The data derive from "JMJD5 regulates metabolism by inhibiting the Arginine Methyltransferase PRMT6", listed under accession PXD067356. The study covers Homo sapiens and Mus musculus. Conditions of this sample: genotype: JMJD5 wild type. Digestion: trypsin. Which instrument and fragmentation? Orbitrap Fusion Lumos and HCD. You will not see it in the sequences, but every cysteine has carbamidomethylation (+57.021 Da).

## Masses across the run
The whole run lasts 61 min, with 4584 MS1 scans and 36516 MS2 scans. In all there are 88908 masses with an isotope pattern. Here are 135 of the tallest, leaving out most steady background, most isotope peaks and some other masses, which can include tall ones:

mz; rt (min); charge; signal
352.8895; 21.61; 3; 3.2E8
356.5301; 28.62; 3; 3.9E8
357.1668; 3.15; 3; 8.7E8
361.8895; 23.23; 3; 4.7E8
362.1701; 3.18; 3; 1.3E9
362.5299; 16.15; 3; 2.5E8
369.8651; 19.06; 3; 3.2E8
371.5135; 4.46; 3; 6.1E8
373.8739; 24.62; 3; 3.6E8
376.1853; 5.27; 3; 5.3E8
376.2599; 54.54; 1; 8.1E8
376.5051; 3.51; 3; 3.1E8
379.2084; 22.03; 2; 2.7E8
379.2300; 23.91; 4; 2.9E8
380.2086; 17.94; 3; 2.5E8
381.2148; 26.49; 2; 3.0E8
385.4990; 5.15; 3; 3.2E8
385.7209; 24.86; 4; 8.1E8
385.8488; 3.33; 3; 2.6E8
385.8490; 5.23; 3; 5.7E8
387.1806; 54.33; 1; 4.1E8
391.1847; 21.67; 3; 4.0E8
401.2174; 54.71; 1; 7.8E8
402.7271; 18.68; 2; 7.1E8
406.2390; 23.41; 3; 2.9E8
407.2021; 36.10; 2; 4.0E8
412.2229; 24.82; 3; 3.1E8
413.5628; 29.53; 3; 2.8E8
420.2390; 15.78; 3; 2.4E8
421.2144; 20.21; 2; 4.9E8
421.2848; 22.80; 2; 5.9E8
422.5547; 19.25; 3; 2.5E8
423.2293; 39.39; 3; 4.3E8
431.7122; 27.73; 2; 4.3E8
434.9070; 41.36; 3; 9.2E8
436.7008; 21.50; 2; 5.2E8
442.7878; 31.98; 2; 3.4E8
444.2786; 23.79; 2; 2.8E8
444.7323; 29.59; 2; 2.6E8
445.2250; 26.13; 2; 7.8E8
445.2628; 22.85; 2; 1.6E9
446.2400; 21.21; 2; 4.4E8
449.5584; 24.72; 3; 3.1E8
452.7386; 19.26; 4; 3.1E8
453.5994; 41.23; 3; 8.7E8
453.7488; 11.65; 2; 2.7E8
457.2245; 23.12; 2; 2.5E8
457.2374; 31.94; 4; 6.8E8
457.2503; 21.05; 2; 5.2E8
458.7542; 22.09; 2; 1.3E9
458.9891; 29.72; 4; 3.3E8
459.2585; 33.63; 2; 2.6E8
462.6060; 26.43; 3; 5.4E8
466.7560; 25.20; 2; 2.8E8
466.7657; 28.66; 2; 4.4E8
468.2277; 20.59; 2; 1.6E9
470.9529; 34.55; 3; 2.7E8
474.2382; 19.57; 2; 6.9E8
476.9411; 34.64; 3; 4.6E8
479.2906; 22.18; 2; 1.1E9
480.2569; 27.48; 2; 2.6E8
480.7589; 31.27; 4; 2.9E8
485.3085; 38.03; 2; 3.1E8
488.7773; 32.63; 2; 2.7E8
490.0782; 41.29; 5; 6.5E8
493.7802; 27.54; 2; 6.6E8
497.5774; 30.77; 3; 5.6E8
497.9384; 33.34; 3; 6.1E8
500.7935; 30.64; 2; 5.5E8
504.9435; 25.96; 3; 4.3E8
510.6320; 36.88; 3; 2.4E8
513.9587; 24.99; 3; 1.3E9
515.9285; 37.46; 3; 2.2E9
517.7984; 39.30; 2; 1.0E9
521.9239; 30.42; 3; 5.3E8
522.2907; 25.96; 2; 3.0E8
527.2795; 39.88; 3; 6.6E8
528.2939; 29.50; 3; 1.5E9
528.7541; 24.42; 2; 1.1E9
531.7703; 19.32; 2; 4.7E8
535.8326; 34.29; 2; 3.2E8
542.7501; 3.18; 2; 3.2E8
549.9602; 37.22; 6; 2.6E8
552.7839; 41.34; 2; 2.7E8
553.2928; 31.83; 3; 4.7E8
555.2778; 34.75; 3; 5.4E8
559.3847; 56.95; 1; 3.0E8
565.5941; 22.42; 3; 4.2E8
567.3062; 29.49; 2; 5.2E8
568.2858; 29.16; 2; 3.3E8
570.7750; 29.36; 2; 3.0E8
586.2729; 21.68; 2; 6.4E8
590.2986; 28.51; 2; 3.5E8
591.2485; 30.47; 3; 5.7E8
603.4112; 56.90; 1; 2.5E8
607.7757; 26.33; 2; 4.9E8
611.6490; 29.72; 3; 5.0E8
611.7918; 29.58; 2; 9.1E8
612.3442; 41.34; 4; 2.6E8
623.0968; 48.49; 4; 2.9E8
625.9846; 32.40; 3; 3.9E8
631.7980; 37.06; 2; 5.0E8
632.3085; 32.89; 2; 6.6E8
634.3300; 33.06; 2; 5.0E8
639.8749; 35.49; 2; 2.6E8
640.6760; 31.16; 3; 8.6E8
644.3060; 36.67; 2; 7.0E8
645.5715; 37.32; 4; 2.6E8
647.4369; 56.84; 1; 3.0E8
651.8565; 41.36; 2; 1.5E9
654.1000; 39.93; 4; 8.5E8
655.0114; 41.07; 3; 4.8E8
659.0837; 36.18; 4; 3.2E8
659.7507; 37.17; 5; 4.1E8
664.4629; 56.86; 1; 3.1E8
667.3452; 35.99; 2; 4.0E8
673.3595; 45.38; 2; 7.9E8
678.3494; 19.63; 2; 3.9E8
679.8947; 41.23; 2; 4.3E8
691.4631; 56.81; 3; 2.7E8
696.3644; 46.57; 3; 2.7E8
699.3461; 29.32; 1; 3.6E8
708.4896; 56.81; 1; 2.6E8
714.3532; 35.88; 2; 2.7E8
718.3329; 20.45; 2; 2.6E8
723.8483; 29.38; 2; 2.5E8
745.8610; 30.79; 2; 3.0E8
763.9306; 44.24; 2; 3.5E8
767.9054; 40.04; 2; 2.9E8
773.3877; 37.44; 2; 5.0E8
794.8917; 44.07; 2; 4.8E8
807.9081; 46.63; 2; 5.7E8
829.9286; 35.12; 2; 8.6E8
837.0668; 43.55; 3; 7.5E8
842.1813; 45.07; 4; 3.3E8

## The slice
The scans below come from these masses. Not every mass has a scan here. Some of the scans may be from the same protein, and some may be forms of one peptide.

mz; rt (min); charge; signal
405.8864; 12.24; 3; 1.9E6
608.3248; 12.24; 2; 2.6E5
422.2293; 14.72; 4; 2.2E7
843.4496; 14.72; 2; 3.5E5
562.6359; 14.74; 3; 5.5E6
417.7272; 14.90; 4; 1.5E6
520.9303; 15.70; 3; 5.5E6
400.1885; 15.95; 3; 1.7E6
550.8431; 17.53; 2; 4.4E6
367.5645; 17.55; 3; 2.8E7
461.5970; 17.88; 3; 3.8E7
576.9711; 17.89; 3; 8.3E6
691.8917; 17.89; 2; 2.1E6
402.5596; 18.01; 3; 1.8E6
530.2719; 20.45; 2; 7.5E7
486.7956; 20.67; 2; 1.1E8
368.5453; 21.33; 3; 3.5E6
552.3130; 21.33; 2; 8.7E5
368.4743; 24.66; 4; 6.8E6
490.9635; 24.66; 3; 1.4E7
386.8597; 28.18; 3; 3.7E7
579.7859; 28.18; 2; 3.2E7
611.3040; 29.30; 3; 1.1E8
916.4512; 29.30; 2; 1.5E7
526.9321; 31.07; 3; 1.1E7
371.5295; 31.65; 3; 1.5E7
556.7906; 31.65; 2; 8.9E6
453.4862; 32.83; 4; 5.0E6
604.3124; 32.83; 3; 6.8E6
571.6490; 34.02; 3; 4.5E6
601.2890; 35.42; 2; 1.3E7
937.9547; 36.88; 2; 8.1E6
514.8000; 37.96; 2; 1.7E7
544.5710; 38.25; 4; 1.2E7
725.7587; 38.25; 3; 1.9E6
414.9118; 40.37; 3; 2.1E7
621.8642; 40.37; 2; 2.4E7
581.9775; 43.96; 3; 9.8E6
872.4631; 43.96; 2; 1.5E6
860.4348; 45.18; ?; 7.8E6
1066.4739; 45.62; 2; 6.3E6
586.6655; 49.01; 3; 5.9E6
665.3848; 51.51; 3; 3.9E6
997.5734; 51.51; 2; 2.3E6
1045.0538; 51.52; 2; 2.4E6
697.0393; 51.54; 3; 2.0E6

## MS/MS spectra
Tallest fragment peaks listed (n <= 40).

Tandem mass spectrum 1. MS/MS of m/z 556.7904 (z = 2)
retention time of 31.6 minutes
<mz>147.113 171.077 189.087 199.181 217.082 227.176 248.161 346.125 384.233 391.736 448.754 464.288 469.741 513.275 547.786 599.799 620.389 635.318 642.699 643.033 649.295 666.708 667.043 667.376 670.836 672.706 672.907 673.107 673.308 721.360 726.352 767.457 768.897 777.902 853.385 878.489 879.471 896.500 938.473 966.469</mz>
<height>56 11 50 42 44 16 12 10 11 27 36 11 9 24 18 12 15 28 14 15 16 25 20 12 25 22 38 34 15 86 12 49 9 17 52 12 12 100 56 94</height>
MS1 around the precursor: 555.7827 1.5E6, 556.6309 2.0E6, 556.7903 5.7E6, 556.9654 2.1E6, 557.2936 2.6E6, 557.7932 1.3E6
Rank 1: SEEFRFGIK
Certainty: almost certain, 99%
Not ruled out: none in contention
Fragment matches: 147.113 [y1+] | 464.288 [y4+] | 620.389 [y5+] | 767.457 [y6+] | 384.233 [y6++] | 896.500 [y7+] | 448.754 [y7++] | 513.275 [y8++] | 217.082 [b2+] | 346.125 [b3+] | 649.295 [b5+] | 853.385 [b7+] | 966.469 [b8+] | 878.489 [y7-H2O+] | 879.471 [y7-NH3+] | 189.087 [a2+] | 938.473 [a8+] | 547.786 [precursor-H2O++]

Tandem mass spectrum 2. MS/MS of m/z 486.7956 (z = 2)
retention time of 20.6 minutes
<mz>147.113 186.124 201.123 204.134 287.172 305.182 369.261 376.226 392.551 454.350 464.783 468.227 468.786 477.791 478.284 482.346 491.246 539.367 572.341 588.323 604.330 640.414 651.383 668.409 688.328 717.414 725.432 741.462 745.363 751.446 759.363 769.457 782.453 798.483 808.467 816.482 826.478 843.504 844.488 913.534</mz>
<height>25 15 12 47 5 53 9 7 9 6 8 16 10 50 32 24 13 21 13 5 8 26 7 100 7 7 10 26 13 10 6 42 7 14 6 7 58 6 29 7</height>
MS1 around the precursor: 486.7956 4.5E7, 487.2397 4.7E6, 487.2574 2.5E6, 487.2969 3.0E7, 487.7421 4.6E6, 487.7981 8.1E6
Rank 1: RVLLGETGK
Certainty: almost certain, 99%
Not ruled out: none in contention
Fragment matches: 147.113 [y1+] | 204.134 [y2+] | 305.182 [y3+] | 491.246 [y5+] | 604.330 [y6+] | 717.414 [y7+] | 816.482 [y8+] | 369.261 [b3+] | 482.346 [b4+] | 539.367 [b5+] | 668.409 [b6+] | 769.457 [b7+] | 826.478 [b8+] | 186.124 [y2-H2O+] | 287.172 [y3-H2O+] | 651.383 [b6-NH3+] | 751.446 [b7-H2O+] | 376.226 [b7-H2O++] | 808.467 [b8-H2O+] | 454.350 [a4+] | 640.414 [a6+] | 741.462 [a7+] | 798.483 [a8+] | 477.791 [precursor-H2O++] | 478.284 [precursor-NH3++]

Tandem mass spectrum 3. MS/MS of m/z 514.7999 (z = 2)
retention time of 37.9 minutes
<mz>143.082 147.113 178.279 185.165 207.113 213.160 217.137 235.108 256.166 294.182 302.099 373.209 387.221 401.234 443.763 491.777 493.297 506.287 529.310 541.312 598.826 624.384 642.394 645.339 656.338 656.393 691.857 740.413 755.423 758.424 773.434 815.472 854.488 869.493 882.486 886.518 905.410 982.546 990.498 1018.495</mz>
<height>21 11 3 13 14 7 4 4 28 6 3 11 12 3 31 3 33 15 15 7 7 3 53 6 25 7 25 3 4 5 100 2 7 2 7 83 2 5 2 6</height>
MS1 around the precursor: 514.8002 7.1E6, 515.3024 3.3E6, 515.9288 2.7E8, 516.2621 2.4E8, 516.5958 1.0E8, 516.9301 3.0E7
Rank 1: [+43.0058]-VLMLRPEK
Certainty: highly likely, 85%
Not ruled out: none in contention
Fragment matches: 147.113 [y1+] | 373.209 [y3+] | 529.310 [y4+] | 642.394 [y5+] | 773.434 [y6+] | 387.221 [y6++] | 886.518 [y7+] | 443.763 [y7++] | 143.082 [b1+] | 256.166 [b2+] | 656.393 [b5+] | 882.486 [b7+] | 624.384 [y5-H2O+] | 755.423 [y6-H2O+] | 869.493 [y7-NH3+] | 854.488 [a7+] | 506.287 [precursor-NH3++] | 401.234 [int MLR]

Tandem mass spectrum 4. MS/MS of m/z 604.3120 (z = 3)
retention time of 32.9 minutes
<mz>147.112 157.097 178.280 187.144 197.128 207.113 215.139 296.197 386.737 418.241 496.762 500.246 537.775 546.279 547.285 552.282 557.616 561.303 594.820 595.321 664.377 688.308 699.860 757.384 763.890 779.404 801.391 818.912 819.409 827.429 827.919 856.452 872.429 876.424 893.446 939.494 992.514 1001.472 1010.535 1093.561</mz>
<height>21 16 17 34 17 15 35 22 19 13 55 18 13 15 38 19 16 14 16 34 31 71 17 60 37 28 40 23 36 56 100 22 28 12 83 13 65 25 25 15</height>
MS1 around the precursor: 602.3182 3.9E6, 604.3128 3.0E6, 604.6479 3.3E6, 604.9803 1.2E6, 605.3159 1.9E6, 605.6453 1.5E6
Rank 1: GVQQRLQEALGMHESK
Certainty: almost certain, 99%
Not ruled out: none in contention
Fragment matches: 147.112 [y1+] | 500.246 [y4+] | 688.308 [y6+] | 801.391 [y7+] | 872.429 [y8+] | 1001.472 [y9+] | 699.860 [y12++] | 763.890 [y13++] | 827.919 [y14++] | 552.282 [y14+++] | 157.097 [b2+] | 939.494 [b8+] | 1010.535 [b9+] | 818.912 [y14-H2O++] | 819.409 [y14-NH3++] | 496.762 [b9-H2O++]

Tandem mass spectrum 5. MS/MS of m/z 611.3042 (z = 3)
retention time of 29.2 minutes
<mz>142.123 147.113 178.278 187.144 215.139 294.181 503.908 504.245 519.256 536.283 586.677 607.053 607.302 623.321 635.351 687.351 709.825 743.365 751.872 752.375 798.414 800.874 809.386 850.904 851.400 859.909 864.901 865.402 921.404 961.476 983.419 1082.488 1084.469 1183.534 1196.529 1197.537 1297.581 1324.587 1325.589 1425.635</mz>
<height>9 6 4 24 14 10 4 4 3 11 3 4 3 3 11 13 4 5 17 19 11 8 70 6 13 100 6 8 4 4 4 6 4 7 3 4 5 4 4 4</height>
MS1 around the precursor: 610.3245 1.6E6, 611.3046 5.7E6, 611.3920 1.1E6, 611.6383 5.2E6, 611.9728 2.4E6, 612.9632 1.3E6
Rank 1: ITDEQRQYYVNQFK
Certainty: almost certain, 99%
Not ruled out: none in contention
Fragment matches: 147.113 [y1+] | 294.181 [y2+] | 536.283 [y4+] | 635.351 [y5+] | 798.414 [y6+] | 961.476 [y7+] | 623.321 [y9++] | 687.351 [y10++] | 751.872 [y11++] | 809.386 [y12++] | 859.909 [y13++] | 215.139 [b2+] | 743.365 [b6+] | 519.256 [y4-NH3+] | 800.874 [y12-NH3++] | 850.904 [y13-H2O++] | 851.400 [y13-NH3++] | 187.144 [a2+] | 752.375 [y11++ isotope]

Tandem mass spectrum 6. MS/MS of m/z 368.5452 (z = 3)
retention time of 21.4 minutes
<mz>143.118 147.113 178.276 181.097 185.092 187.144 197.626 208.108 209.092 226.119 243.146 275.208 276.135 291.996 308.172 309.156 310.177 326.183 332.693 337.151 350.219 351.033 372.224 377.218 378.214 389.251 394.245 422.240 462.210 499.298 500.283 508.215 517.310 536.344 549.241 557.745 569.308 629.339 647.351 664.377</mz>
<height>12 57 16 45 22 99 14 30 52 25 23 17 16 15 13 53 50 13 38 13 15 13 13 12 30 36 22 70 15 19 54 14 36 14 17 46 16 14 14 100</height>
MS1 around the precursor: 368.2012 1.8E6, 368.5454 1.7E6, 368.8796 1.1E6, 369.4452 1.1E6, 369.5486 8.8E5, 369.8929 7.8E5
Rank 1: QPTIFQNKK
Certainty: almost certain, 99%
Not ruled out: none in contention
Fragment matches: 147.113 [y1+] | 275.208 [y2+] | 389.251 [y3+] | 517.310 [y4+] | 664.377 [y5+] | 332.693 [y5++] | 226.119 [b2+] | 372.224 [y3-NH3+] | 499.298 [y4-H2O+] | 500.283 [y4-NH3+] | 647.351 [y5-NH3+] | 208.108 [b2-H2O+] | 209.092 [b2-NH3+] | 309.156 [b3-H2O+] | 422.240 [b4-H2O+] | 569.308 [b5-H2O+] | 243.146 [int NK] | 276.135 [int FQ]

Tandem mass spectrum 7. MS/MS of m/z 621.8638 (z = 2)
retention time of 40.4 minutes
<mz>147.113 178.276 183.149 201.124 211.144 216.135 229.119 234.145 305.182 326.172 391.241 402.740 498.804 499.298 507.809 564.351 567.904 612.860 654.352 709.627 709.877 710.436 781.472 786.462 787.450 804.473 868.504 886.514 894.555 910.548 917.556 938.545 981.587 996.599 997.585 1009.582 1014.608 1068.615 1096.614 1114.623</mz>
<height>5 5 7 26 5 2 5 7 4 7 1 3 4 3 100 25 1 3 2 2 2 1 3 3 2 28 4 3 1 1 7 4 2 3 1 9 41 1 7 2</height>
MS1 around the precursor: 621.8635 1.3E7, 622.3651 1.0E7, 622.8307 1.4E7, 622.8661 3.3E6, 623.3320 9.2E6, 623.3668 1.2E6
Rank 1: DLPLPRFVASK
Certainty: almost certain, 99%
Not ruled out: none in contention
Fragment matches: 147.113 [y1+] | 234.145 [y2+] | 305.182 [y3+] | 804.473 [y7+] | 402.740 [y7++] | 917.556 [y8+] | 1014.608 [y9+] | 507.809 [y9++] | 564.351 [y10++] | 229.119 [b2+] | 326.172 [b3+] | 938.545 [b8+] | 1009.582 [b9+] | 1096.614 [b10+] | 216.135 [y2-H2O+] | 786.462 [y7-H2O+] | 787.450 [y7-NH3+] | 996.599 [y9-H2O+] | 997.585 [y9-NH3+] | 498.804 [y9-H2O++] | 499.298 [y9-NH3++] | 201.124 [a2+] | 910.548 [a8+] | 981.587 [a9+] | 1068.615 [a10+] | 612.860 [precursor-H2O++] | 183.149 [int LP-CO] | 211.144 [int LP] | 710.436 [int PLPRFV]

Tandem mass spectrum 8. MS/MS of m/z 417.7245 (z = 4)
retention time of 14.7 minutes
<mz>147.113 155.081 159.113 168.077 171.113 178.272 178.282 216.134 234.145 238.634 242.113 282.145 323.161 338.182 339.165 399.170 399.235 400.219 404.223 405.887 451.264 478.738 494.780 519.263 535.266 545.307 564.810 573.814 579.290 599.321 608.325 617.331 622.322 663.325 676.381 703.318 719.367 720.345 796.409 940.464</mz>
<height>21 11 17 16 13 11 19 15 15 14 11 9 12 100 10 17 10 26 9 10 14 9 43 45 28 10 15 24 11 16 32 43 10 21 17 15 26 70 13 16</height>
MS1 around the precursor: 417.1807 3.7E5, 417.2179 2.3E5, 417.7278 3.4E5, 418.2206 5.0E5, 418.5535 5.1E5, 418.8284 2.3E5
Rank 1: QGLGPS[-18.0106]GTSGARKPASSK
Certainty: less likely, 30%
Not ruled out: QGLGPSGT[-18.0106]SGARKPASSK (less likely, 5%)
These differ only in where the modification sits.
Fragment matches (best match): 147.113 [y1+] | 234.145 [y2+] | 451.264 [y9++] | 494.780 [y10++] | 545.307 [y11++] | 573.814 [y12++] | 608.325 [y13++] | 405.887 [y13+++] | 579.290 [b7+] | 216.134 [y2-H2O+] | 564.810 [y12-H2O++] | 599.321 [y13-H2O++] | 168.077 [b2-H2O+] | 282.145 [b3-NH3+] | 338.182 [b4-H2O+] | 339.165 [b4-NH3+] | 155.081 [int GP] | 171.113 [int GL]

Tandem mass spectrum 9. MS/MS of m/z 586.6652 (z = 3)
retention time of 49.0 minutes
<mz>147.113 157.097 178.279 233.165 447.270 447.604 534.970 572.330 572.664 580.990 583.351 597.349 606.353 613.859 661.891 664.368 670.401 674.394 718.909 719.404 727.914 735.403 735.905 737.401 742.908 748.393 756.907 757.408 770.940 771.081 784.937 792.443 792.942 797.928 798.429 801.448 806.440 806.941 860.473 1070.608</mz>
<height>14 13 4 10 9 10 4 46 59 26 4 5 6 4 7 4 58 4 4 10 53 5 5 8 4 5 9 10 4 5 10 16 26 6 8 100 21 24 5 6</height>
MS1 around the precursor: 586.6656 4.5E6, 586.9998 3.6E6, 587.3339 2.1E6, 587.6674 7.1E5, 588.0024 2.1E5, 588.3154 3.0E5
Rank 1: [+43.0058]-LFDIRPIWSRNAVK
Certainty: highly likely, 85%
Not ruled out: none in contention
Fragment matches: 147.113 [y1+] | 674.394 [y6+] | 860.473 [y7+] | 1070.608 [y9+] | 613.859 [y10++] | 670.401 [y11++] | 447.270 [y11+++] | 727.914 [y12++] | 801.448 [y13++] | 157.097 [b1+] | 664.368 [b10++] | 756.907 [b12++] | 806.440 [b13++] | 661.891 [y11-NH3++] | 718.909 [y12-H2O++] | 719.404 [y12-NH3++] | 792.443 [y13-H2O++] | 792.942 [y13-NH3++] | 748.393 [b12-NH3++] | 797.928 [b13-NH3++] | 580.990 [precursor-NH3+++] | 447.604 [y11+++ isotope] | 757.408 [b12++ isotope] | 798.429 [b13-NH3++ isotope] | 806.941 [b13++ isotope]

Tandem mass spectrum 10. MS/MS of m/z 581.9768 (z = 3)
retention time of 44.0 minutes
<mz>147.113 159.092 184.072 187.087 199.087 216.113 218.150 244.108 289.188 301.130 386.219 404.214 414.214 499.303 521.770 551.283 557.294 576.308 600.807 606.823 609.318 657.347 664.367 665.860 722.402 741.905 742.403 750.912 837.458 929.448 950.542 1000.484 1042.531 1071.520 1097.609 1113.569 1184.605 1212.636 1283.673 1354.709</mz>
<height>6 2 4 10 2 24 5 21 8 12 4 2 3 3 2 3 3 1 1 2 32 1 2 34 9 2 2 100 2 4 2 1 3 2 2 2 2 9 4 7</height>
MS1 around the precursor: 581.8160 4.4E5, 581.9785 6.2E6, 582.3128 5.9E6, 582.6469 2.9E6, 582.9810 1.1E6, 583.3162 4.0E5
Rank 1: GWGLLGPRNELFDAAK
Certainty: almost certain, 99%
Not ruled out: none in contention
Fragment matches: 147.113 [y1+] | 218.150 [y2+] | 289.188 [y3+] | 404.214 [y4+] | 551.283 [y5+] | 664.367 [y6+] | 609.318 [y11++] | 665.860 [y12++] | 722.402 [y13++] | 750.912 [y14++] | 244.108 [b2+] | 301.130 [b3+] | 414.214 [b4+] | 600.807 [y11-NH3++] | 657.347 [y12-NH3++] | 741.905 [y14-H2O++] | 742.403 [y14-NH3++] | 216.113 [a2+] | 386.219 [a4+] | 576.308 [precursor-NH3+++] | 159.092 [imm(W)]

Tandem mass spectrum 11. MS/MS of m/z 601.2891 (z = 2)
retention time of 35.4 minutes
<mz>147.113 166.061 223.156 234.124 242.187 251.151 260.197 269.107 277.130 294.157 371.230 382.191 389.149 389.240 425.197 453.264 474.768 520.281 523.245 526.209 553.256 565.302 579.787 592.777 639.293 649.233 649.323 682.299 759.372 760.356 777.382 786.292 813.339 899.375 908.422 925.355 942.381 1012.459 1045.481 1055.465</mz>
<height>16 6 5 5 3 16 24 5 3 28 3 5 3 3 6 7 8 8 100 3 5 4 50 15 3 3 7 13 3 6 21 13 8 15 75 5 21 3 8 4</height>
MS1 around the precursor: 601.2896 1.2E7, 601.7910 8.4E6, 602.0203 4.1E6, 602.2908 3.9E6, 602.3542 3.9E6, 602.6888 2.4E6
Rank 1: [+43.0058]-IHMQEMELK
Certainty: highly likely, 90%
Not ruled out: none in contention
Fragment matches: 147.113 [y1+] | 260.197 [y2+] | 389.240 [y3+] | 520.281 [y4+] | 649.323 [y5+] | 777.382 [y6+] | 908.422 [y7+] | 1045.481 [y8+] | 523.245 [y8++] | 294.157 [b2+] | 425.197 [b3+] | 553.256 [b4+] | 277.130 [b4++] | 682.299 [b5+] | 813.339 [b6+] | 942.381 [b7+] | 1055.465 [b8+] | 242.187 [y2-H2O+] | 371.230 [y3-H2O+] | 759.372 [y6-H2O+] | 760.356 [y6-NH3+] | 925.355 [b7-NH3+] | 592.777 [precursor-NH3++] | 269.107 [int HM] | 389.149 [int MQE] | 526.209 [int HMQE]

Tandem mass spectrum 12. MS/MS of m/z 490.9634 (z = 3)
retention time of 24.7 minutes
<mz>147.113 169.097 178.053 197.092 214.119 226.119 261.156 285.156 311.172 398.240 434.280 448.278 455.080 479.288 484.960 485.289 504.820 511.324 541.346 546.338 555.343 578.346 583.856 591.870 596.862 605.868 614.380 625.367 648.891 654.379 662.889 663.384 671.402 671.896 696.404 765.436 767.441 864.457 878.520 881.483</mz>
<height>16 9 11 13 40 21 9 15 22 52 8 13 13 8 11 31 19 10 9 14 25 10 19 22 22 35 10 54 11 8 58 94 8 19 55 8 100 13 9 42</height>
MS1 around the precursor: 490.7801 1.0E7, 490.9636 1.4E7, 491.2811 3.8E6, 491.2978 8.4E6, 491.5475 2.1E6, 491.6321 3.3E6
Rank 1: VARREIGILTTNK
Certainty: highly likely, 90%
Not ruled out: none in contention
Fragment matches: 147.113 [y1+] | 261.156 [y2+] | 448.278 [b8++] | 504.820 [b9++] | 555.343 [b10++] | 605.868 [b11++] | 662.889 [b12++] | 765.436 [b7-NH3+] | 878.520 [b8-NH3+] | 546.338 [b10-H2O++] | 596.862 [b11-H2O++] | 654.379 [b12-NH3++] | 484.960 [precursor-H2O+++] | 485.289 [precursor-NH3+++]
Likely co-fragmented peptide: VNAANLPGPK, 2+, precursor 490.78. Ions: 214.119 [b2+] | 285.156 [b3+] | 398.240 [y4+] | 511.324 [y5+] | 625.367 [y6+] | 696.404 [y7+] | 767.441 [y8+] | 881.483 [y9+]

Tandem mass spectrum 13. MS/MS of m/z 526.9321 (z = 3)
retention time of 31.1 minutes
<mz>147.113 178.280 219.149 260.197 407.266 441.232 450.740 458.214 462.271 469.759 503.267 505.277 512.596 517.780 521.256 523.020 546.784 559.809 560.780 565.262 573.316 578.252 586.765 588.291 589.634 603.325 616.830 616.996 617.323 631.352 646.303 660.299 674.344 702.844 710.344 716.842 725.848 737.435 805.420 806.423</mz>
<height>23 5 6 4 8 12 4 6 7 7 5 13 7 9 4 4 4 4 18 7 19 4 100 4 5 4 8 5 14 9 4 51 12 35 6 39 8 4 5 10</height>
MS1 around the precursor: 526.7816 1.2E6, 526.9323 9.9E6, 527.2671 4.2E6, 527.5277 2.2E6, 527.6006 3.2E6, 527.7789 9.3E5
Rank 1: [+43.0058]-VDNRRQNMDFLK
Certainty: less likely, 35%
Not ruled out: none in contention
Fragment matches: 147.113 [y1+] | 260.197 [y2+] | 407.266 [y3+] | 441.232 [y10+++] | 586.765 [b9++] | 660.299 [b10++] | 716.842 [b11++] | 710.344 [y11-NH3++] | 578.252 [b9-NH3++] | 521.256 [precursor-NH3+++]

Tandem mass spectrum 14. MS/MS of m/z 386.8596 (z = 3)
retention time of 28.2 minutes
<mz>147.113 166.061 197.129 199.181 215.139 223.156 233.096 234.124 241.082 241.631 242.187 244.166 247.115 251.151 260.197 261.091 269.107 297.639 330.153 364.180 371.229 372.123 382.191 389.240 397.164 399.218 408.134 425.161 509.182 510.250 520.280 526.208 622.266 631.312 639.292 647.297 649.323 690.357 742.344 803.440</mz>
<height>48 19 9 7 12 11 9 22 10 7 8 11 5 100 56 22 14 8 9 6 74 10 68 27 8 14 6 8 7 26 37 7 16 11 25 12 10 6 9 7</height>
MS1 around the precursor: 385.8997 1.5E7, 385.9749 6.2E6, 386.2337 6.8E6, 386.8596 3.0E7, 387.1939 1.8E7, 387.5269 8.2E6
Relative to scan 11, this peptide measures about 43.01 Da lighter. Recurring here: scan 11's y1+, y2+, y3+, y4+ and y5+. Moved by the same mass: that scan's b2+ to 251.151, b3+ to 382.191, b4+ to 510.250, b5+ to 639.292.
Rank 1: IHMQEMELK
Certainty: almost certain, 99%
Not ruled out: none in contention
Fragment matches: 147.113 [y1+] | 260.197 [y2+] | 389.240 [y3+] | 520.280 [y4+] | 649.323 [y5+] | 251.151 [b2+] | 382.191 [b3+] | 510.250 [b4+] | 639.292 [b5+] | 242.187 [y2-H2O+] | 371.229 [y3-H2O+] | 631.312 [y5-H2O+] | 364.180 [b3-H2O+] | 247.115 [b4-NH3++] | 622.266 [b5-NH3+] | 223.156 [a2+] | 233.096 [int EM-CO] | 261.091 [int EM] | 269.107 [int HM] | 397.164 [int HMQ] | 526.208 [int HMQE]

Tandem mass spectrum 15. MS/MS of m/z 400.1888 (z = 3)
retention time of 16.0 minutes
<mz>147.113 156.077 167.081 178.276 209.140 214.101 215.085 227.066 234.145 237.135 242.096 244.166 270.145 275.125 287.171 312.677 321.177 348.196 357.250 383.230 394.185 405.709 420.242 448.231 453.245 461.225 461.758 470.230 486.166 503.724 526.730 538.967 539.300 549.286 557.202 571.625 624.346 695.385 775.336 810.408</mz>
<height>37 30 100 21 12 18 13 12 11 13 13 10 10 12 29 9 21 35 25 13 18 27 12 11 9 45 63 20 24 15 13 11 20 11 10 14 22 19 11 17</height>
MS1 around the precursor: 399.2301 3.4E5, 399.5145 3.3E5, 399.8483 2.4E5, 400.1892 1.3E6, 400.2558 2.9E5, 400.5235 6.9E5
Rank 1: QMEDAYRGTK
Certainty: almost certain, 99%
Not ruled out: none in contention
Fragment matches: 147.113 [y1+] | 624.346 [y5+] | 312.677 [y5++] | 695.385 [y6+] | 348.196 [y6++] | 810.408 [y7+] | 405.709 [y7++] | 470.230 [y8++] | 526.730 [b9++] | 287.171 [y3-H2O+] | 461.225 [y8-H2O++] | 242.096 [b2-H2O+] | 486.166 [b4-H2O+] | 557.202 [b5-H2O+] | 394.185 [precursor-H2O+++]
Likely co-fragmented peptide: SRGFSNEVSSK, 3+, precursor 399.87. Ions: 234.145 [y2+] | 321.177 [y3+] | 420.242 [y4+] | 448.231 [b4+] | 549.286 [y5+]

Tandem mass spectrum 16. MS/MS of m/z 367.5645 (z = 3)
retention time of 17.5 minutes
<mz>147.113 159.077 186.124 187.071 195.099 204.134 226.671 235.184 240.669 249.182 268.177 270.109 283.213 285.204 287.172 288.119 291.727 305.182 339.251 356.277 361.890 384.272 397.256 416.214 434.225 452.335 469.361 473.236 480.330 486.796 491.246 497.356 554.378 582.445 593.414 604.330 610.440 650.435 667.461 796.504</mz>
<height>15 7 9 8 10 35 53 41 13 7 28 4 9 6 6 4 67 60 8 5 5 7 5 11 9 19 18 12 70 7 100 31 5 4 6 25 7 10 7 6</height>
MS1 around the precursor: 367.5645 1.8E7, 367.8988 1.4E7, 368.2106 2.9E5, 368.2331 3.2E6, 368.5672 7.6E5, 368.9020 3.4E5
Compared with scan 2, this peptide measures about 128.10 Da heavier. The peaks in common include scan 2's y1+, y2+, y3+, y5+ and y6+. Shifted by that mass: scan 2's b3+ to 497.356 (b4+ here), b4+ to 610.440 (b5+ here), b5+ to 667.461 (b6+ here), b6+ to 796.504 (b7+ here).
Rank 1: KRVLLGETGK
Certainty: almost certain, 99%
Not ruled out: none in contention
Fragment matches: 147.113 [y1+] | 204.134 [y2+] | 305.182 [y3+] | 434.225 [y4+] | 491.246 [y5+] | 604.330 [y6+] | 486.796 [y9++] | 285.204 [b2+] | 384.272 [b3+] | 497.356 [b4+] | 249.182 [b4++] | 610.440 [b5+] | 667.461 [b6+] | 796.504 [b7+] | 186.124 [y2-H2O+] | 287.172 [y3-H2O+] | 416.214 [y4-H2O+] | 473.236 [y5-H2O+] | 268.177 [b2-NH3+] | 480.330 [b4-NH3+] | 240.669 [b4-NH3++] | 593.414 [b5-NH3+] | 650.435 [b6-NH3+] | 356.277 [a3+] | 469.361 [a4+] | 582.445 [a5+] | 361.890 [precursor-NH3+++] | 159.077 [int TG] | 187.071 [int GE] | 270.109 [int GET-H2O] | 288.119 [int GET]

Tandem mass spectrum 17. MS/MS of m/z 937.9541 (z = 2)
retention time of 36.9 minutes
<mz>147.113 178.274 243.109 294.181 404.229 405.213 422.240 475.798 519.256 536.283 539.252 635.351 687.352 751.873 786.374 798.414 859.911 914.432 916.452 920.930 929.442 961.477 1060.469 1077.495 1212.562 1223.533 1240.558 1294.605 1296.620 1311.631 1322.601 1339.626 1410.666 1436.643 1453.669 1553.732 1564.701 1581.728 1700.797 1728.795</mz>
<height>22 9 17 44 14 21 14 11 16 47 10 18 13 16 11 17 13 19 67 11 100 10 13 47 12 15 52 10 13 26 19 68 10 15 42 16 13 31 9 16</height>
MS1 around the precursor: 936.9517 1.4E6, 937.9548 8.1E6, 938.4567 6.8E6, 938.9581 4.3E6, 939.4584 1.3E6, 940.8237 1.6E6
Relative to scan 5, this peptide measures about 43.00 Da heavier. Recurring here: scan 5's y2+, y4+, y5+, y6+, y7+, y10++, y11++ and y13++. Shifted by that mass: scan 5's b6+ to 786.374.
Rank 1: [+43.0058]-ITDEQRQYYVNQFK
Certainty: highly likely, 85%
Not ruled out: none in contention
Fragment matches: 147.113 [y1+] | 294.181 [y2+] | 422.240 [y3+] | 536.283 [y4+] | 635.351 [y5+] | 798.414 [y6+] | 961.477 [y7+] | 687.352 [y10++] | 751.873 [y11++] | 859.911 [y13++] | 786.374 [b6+] | 914.432 [b7+] | 1077.495 [b8+] | 539.252 [b8++] | 1240.558 [b9+] | 1339.626 [b10+] | 1453.669 [b11+] | 1581.728 [b12+] | 1728.795 [b13+] | 404.229 [y3-H2O+] | 405.213 [y3-NH3+] | 519.256 [y4-NH3+] | 1700.797 [y13-H2O+] | 1060.469 [b8-NH3+] | 1223.533 [b9-NH3+] | 1322.601 [b10-NH3+] | 1436.643 [b11-NH3+] | 1564.701 [b12-NH3+] | 1212.562 [a9+] | 1311.631 [a10+] | 1553.732 [a12+] | 929.442 [precursor-NH3++] | 243.109 [int NQ]

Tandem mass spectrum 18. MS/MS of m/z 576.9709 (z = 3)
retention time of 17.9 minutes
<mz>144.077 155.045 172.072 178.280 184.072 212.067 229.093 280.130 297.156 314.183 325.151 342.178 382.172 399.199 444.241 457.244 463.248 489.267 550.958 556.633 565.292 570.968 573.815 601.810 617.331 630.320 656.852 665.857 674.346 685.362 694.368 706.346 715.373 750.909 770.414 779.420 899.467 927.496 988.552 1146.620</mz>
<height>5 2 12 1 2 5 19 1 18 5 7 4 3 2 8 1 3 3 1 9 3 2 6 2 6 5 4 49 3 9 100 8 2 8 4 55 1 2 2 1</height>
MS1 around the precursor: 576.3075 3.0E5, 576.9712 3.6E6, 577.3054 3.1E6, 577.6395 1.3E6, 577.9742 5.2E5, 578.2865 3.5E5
Rank 1: [+43.0058]-QGLGPSGTSGARKPASSK
Certainty: less likely, 25%
Not ruled out: none in contention
Fragment matches: 489.267 [y5+] | 988.552 [y10+] | 1146.620 [y12+] | 573.815 [y12++] | 617.331 [y13++] | 665.857 [y14++] | 694.368 [y15++] | 463.248 [y15+++] | 750.909 [y16++] | 779.420 [y17++] | 172.072 [b1+] | 229.093 [b2+] | 342.178 [b3+] | 399.199 [b4+] | 656.852 [y14-H2O++] | 685.362 [y15-H2O++] | 770.414 [y17-H2O++] | 212.067 [b2-NH3+] | 325.151 [b3-NH3+] | 382.172 [b4-NH3+] | 144.077 [a1+] | 314.183 [a3+] | 570.968 [precursor-H2O+++]

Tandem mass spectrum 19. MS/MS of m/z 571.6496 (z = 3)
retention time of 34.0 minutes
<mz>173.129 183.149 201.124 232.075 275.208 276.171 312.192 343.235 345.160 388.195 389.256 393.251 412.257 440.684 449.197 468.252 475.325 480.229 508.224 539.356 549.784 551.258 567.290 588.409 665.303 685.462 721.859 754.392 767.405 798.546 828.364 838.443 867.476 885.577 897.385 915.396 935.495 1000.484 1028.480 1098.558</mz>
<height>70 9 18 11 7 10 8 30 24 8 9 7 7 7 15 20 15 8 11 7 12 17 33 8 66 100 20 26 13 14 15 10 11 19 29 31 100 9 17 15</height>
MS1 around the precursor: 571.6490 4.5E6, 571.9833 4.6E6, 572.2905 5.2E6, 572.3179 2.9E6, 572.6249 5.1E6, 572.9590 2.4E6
Rank 1: [+43.0058]-RSTYNYSLPITVKK
Certainty: more likely than not, 80%
Not ruled out: none in contention
Fragment matches: 275.208 [y2+] | 475.325 [y4+] | 588.409 [y5+] | 685.462 [y6+] | 343.235 [y6++] | 798.546 [y7+] | 885.577 [y8+] | 388.195 [b3+] | 551.258 [b4+] | 665.303 [b5+] | 828.364 [b6+] | 915.396 [b7+] | 1028.480 [b8+] | 897.385 [b7-H2O+] | 449.197 [b7-H2O++] | 1000.484 [a8+] | 173.129 [int SL-CO] | 201.124 [int SL] | 312.192 [int PIT] | 539.356 [int PITVK]

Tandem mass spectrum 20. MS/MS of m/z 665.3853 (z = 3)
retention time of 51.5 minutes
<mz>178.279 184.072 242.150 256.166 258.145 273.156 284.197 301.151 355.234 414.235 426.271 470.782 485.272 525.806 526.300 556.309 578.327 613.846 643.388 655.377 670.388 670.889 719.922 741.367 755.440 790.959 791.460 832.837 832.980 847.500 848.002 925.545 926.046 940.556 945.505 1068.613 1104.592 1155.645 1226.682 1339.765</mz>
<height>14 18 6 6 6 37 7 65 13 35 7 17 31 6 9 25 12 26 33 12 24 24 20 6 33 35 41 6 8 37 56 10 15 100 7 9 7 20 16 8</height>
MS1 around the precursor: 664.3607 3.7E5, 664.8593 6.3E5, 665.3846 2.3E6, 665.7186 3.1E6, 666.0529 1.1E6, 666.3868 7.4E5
Rank 1: [+43.0058]-TGVLAAVLASQPSIPRSVGK
Certainty: highly likely, 90%
Not ruled out: none in contention
Fragment matches: 643.388 [y6+] | 940.556 [y9+] | 470.782 [y9++] | 1068.613 [y10+] | 1155.645 [y11+] | 578.327 [y11++] | 1226.682 [y12+] | 613.846 [y12++] | 1339.765 [y13+] | 670.388 [y13++] | 719.922 [y14++] | 755.440 [y15++] | 790.959 [y16++] | 847.500 [y17++] | 925.545 [y19++] | 301.151 [b3+] | 414.235 [b4+] | 485.272 [b5+] | 556.309 [b6+] | 655.377 [b7+] | 525.806 [y10-H2O++] | 526.300 [y10-NH3++] | 184.072 [b2-H2O+] | 273.156 [a3+] | 242.150 [int AAV] | 256.166 [int LAA] | 284.197 [int VLA] | 355.234 [int VLAA] | 670.889 [y13++ isotope] | 791.460 [y16++ isotope] | 848.002 [y17++ isotope] | 926.046 [y19++ isotope]

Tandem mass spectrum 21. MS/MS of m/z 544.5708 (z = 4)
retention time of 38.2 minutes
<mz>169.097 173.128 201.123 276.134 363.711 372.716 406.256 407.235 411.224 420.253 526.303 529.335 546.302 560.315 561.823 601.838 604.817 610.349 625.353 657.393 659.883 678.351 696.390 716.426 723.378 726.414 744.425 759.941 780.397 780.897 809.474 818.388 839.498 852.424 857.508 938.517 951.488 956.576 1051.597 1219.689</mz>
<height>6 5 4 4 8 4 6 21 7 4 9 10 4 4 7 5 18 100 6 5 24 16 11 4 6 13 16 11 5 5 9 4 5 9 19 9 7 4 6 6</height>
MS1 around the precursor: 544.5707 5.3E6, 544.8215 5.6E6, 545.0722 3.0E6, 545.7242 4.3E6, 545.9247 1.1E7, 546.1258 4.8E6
Rank 1: KISSIQSIVPALEIANAHRK
Certainty: highly likely, 90%
Not ruled out: none in contention
Fragment matches: 625.353 [y5+] | 696.390 [y6+] | 809.474 [y7+] | 938.517 [y8+] | 1051.597 [y9+] | 526.303 [y9++] | 561.823 [y10++] | 1219.689 [y11+] | 610.349 [y11++] | 407.235 [y11+++] | 659.883 [y12++] | 716.426 [y13++] | 759.941 [y14++] | 529.335 [b5+] | 657.393 [b6+] | 744.425 [b7+] | 372.716 [b7++] | 857.508 [b8+] | 956.576 [b9+] | 601.838 [y11-NH3++] | 726.414 [b7-H2O+] | 363.711 [b7-H2O++] | 839.498 [b8-H2O+] | 420.253 [b8-H2O++] | 169.097 [int PA] | 173.128 [int IS-CO] | 201.123 [int IS] | 411.224 [int PALE]

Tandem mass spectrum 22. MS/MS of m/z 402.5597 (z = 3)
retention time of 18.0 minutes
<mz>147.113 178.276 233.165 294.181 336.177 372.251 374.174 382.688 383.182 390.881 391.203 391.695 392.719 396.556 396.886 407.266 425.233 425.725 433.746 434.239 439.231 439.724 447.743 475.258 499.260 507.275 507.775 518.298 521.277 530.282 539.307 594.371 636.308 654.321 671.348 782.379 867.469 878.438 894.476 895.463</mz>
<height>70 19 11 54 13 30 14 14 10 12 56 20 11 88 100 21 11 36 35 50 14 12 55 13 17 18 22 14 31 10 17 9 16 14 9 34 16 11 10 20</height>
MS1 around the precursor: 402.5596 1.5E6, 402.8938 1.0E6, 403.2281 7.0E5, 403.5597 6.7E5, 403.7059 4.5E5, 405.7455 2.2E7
Rank 1: QKREEQLFK
Certainty: almost certain, 99%
Not ruled out: none in contention
Fragment matches: 147.113 [y1+] | 294.181 [y2+] | 407.266 [y3+] | 475.258 [y7++] | 539.307 [y8++] | 671.348 [b5+] | 336.177 [b5++] | 530.282 [b8++] | 518.298 [y4-NH3+] | 654.321 [b5-NH3+] | 782.379 [b6-NH3+] | 391.203 [b6-H2O++] | 391.695 [b6-NH3++] | 894.476 [b7-H2O+] | 895.463 [b7-NH3+] | 447.743 [b7-H2O++] | 521.277 [b8-H2O++] | 396.556 [precursor-H2O+++] | 396.886 [precursor-NH3+++]

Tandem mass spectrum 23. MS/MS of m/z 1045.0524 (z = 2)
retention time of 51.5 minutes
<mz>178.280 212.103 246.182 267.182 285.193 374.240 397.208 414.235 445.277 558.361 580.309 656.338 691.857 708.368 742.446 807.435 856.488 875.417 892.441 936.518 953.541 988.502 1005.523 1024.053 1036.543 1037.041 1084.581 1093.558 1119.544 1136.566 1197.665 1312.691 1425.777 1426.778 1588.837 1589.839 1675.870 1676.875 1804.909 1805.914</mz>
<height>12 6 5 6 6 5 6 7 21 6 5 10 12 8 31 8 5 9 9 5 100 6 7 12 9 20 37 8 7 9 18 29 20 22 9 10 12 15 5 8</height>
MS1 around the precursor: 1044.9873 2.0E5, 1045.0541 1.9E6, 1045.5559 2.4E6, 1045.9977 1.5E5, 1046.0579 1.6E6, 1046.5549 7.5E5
Rank 1: [+43.0058]-KLESYLDLMPNPSLAQVK
Certainty: highly likely, 90%
Not ruled out: none in contention
Fragment matches: 246.182 [y2+] | 374.240 [y3+] | 445.277 [y4+] | 558.361 [y5+] | 742.446 [y7+] | 856.488 [y8+] | 953.541 [y9+] | 1084.581 [y10+] | 1197.665 [y11+] | 1312.691 [y12+] | 1425.777 [y13+] | 1588.837 [y14+] | 1675.870 [y15+] | 1804.909 [y16+] | 285.193 [b2+] | 414.235 [b3+] | 892.441 [b7+] | 1005.523 [b8+] | 1136.566 [b9+] | 936.518 [y9-NH3+] | 267.182 [b2-H2O+] | 397.208 [b3-NH3+] | 875.417 [b7-NH3+] | 988.502 [b8-NH3+] | 1119.544 [b9-NH3+] | 1036.543 [precursor-NH3++] | 212.103 [int PN] | 580.309 [int PNPSLA] | 1037.041 [precursor-NH3++ isotope] | 1426.778 [y13+ isotope] | 1589.839 [y14+ isotope] | 1676.875 [y15+ isotope] | 1805.914 [y16+ isotope]

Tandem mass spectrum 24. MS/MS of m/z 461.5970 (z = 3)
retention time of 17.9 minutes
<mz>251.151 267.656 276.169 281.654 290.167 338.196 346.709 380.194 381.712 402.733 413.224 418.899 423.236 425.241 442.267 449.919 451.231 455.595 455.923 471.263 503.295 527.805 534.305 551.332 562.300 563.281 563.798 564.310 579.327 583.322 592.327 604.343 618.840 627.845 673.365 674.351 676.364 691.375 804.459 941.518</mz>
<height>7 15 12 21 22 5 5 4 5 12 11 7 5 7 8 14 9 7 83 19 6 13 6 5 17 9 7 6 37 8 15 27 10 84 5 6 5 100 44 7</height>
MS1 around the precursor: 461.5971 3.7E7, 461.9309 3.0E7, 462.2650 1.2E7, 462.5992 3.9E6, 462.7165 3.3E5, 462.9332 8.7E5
Rank 1: KAELHLSTERAK
Certainty: almost certain, 99%
Not ruled out: none in contention
Fragment matches: 503.295 [y4+] | 604.343 [y5+] | 691.375 [y6+] | 804.459 [y7+] | 402.733 [y7++] | 941.518 [y8+] | 471.263 [y8++] | 527.805 [y9++] | 592.327 [y10++] | 627.845 [y11++] | 418.899 [y11+++] | 442.267 [b4+] | 579.327 [b5+] | 290.167 [b5++] | 346.709 [b6++] | 583.322 [b10++] | 618.840 [b11++] | 673.365 [y6-H2O+] | 674.351 [y6-NH3+] | 425.241 [b4-NH3+] | 562.300 [b5-NH3+] | 281.654 [b5-NH3++] | 338.196 [b6-NH3++] | 381.712 [b7-NH3++] | 551.332 [a5+] | 455.595 [precursor-H2O+++] | 455.923 [precursor-NH3+++] | 251.151 [int LH] | 380.194 [int ELH] | 451.231 [int AELH]

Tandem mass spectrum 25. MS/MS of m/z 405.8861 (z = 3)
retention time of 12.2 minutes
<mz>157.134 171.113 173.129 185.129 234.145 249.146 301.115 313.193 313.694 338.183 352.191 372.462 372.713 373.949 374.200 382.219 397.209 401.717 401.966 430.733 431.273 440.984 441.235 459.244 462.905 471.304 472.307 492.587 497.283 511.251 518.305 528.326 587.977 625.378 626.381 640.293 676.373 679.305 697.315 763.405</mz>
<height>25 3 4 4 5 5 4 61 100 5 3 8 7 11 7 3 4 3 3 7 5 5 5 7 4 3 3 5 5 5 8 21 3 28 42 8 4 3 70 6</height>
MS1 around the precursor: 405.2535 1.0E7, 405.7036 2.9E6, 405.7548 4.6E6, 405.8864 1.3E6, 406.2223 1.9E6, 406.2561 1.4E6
Rank 1: QGLGPSGTSGARK
Certainty: highly likely, 90%
Not ruled out: none in contention
Fragment matches: 431.273 [y4+] | 518.305 [y5+] | 676.373 [y7+] | 763.405 [y8+] | 430.733 [y9++] | 459.244 [y10++] | 338.183 [b4-H2O+]

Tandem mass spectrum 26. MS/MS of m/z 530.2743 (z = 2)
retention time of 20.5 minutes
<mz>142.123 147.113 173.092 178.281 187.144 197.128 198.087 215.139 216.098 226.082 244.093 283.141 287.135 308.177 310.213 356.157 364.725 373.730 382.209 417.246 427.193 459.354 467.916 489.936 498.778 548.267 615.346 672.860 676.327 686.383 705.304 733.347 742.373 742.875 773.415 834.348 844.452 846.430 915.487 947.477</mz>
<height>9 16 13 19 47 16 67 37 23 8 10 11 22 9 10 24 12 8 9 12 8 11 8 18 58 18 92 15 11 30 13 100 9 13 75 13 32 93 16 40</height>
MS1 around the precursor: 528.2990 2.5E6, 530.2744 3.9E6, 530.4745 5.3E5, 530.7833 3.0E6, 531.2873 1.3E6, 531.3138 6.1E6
Rank 1: [+43.0058]-TAASAPANVSK
Certainty: highly likely, 85%
Not ruled out: none in contention
Fragment matches: 147.113 [y1+] | 615.346 [y6+] | 308.177 [y6++] | 686.383 [y7+] | 773.415 [y8+] | 844.452 [y9+] | 915.487 [y10+] | 216.098 [b2+] | 287.135 [b3+] | 198.087 [b2-H2O+] | 356.157 [b4-H2O+] | 427.193 [b5-H2O+] | 283.141 [int PAN] | 382.209 [int PANV]

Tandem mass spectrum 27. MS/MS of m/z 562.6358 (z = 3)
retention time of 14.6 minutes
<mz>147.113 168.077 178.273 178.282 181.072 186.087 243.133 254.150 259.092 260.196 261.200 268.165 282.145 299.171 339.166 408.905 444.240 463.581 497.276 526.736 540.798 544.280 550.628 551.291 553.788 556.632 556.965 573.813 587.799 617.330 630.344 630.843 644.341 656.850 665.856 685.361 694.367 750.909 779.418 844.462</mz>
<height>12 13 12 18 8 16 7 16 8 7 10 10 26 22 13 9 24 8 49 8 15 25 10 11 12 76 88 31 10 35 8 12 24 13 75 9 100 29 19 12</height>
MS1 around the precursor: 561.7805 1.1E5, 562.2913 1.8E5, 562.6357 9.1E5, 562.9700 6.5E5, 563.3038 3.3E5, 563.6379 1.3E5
Rank 1: QGLGPSGTSGARKPASSK
Certainty: highly likely, 90%
Not ruled out: none in contention
Fragment matches: 147.113 [y1+] | 573.813 [y12++] | 617.330 [y13++] | 665.856 [y14++] | 694.367 [y15++] | 750.909 [y16++] | 779.418 [y17++] | 186.087 [b2+] | 299.171 [b3+] | 656.850 [y14-H2O++] | 685.361 [y15-H2O++] | 168.077 [b2-H2O+] | 282.145 [b3-NH3+] | 339.166 [b4-NH3+] | 556.632 [precursor-H2O+++] | 556.965 [precursor-NH3+++] | 268.165 [int LGP]

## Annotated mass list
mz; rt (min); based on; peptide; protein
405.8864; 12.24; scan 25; QGLGPSGTSGARK; GTF3C5
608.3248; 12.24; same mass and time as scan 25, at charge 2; QGLGPSGTSGARK; GTF3C5
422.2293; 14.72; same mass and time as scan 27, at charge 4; QGLGPSGTSGARKPASSK; GTF3C5
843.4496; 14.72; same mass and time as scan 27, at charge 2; QGLGPSGTSGARKPASSK; GTF3C5
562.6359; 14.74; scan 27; QGLGPSGTSGARKPASSK; GTF3C5
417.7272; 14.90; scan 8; QGLGPS[-18.0106]GTSGARKPASSK (only a guess); GTF3C5, if the peptide is right
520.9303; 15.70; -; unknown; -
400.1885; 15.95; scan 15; QMEDAYRGTK; NKAPD1
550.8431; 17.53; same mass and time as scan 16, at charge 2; KRVLLGETGK; RPS11
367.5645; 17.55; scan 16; KRVLLGETGK; RPS11
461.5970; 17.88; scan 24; KAELHLSTERAK; HAUS1
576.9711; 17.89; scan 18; [+43.0058]-QGLGPSGTSGARKPASSK (only a guess); GTF3C5, if the peptide is right
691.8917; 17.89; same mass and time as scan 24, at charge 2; KAELHLSTERAK; HAUS1
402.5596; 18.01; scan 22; QKREEQLFK; KPNA1 (or a close relative)
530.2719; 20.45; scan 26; [+43.0058]-TAASAPANVSK; REPS1
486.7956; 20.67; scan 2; RVLLGETGK; RPS11
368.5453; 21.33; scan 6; QPTIFQNKK; RPS11
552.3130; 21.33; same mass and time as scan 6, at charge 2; QPTIFQNKK; RPS11
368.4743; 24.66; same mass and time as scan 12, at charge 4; VARREIGILTTNK; ABI2 (or a close relative)
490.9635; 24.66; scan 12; VARREIGILTTNK; ABI2 (or a close relative)
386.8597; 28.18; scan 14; IHMQEMELK; REPS1
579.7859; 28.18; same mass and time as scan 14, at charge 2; IHMQEMELK; REPS1
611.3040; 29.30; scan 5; ITDEQRQYYVNQFK; REPS1
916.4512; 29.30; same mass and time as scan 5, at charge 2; ITDEQRQYYVNQFK; REPS1
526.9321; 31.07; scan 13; [+43.0058]-VDNRRQNMDFLK (only a guess); HAUS1, if the peptide is right
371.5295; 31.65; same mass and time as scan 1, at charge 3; SEEFRFGIK; HAUS1
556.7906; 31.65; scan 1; SEEFRFGIK; HAUS1
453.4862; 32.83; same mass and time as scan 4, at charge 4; GVQQRLQEALGMHESK; DHX30
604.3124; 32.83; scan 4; GVQQRLQEALGMHESK; DHX30
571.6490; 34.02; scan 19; [+43.0058]-RSTYNYSLPITVKK (uncertain); GTF3C5, if the peptide is right
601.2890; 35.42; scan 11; [+43.0058]-IHMQEMELK; REPS1
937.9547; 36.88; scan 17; [+43.0058]-ITDEQRQYYVNQFK; REPS1
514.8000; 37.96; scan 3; [+43.0058]-VLMLRPEK; GTF3C5
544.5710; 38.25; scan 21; KISSIQSIVPALEIANAHRK; -
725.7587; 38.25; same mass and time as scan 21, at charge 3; KISSIQSIVPALEIANAHRK; -
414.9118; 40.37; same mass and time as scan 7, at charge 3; DLPLPRFVASK; REPS1
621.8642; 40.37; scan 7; DLPLPRFVASK; REPS1
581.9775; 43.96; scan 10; GWGLLGPRNELFDAAK; DHX30
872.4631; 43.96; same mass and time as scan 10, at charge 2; GWGLLGPRNELFDAAK; DHX30
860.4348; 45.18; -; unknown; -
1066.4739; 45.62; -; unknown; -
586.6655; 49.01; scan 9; [+43.0058]-LFDIRPIWSRNAVK; GTF3C5
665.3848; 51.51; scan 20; [+43.0058]-TGVLAAVLASQPSIPRSVGK; REPS1
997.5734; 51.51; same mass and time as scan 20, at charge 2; [+43.0058]-TGVLAAVLASQPSIPRSVGK; REPS1
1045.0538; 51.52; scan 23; [+43.0058]-KLESYLDLMPNPSLAQVK; HAUS1
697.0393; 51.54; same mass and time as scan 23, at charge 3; [+43.0058]-KLESYLDLMPNPSLAQVK; HAUS1

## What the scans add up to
- Scans 1, 23 and 24: 3 peptides of HAUS augmin-like complex subunit 1 (HAUS1, Q96CS2). These scans cover residues 163-174, 189-197 and 237-254 of its 278 residues. Scan 13 may belong here too.
- Scans 2, 6 and 16: 3 peptides of Small ribosomal subunit protein uS17 (RPS11, P62280). These scans cover residues 13-30 of its 158 residues.
- Scans 3, 9, 25 and 27: 4 peptides of General transcription factor 3C polypeptide 5 (GTF3C5, Q9Y5Q8). These scans cover residues 149-156, 257-270 and 368-385 of its 519 residues. Scans 8, 18 and 19 may belong here too.
- Scans 4 and 10: 2 peptides of ATP-dependent RNA helicase DHX30 (DHX30, Q7L2E3). These scans cover residues 123-138 and 683-698 of its 1194 residues.
- Scans 5, 7, 11, 14, 17, 20 and 26: 5 peptides of RalBP1-associated Eps domain-containing protein 1 (REPS1, Q96D71). These scans cover residues 95-105, 281-294, 463-471, 681-691 and 724-743 of its 796 residues.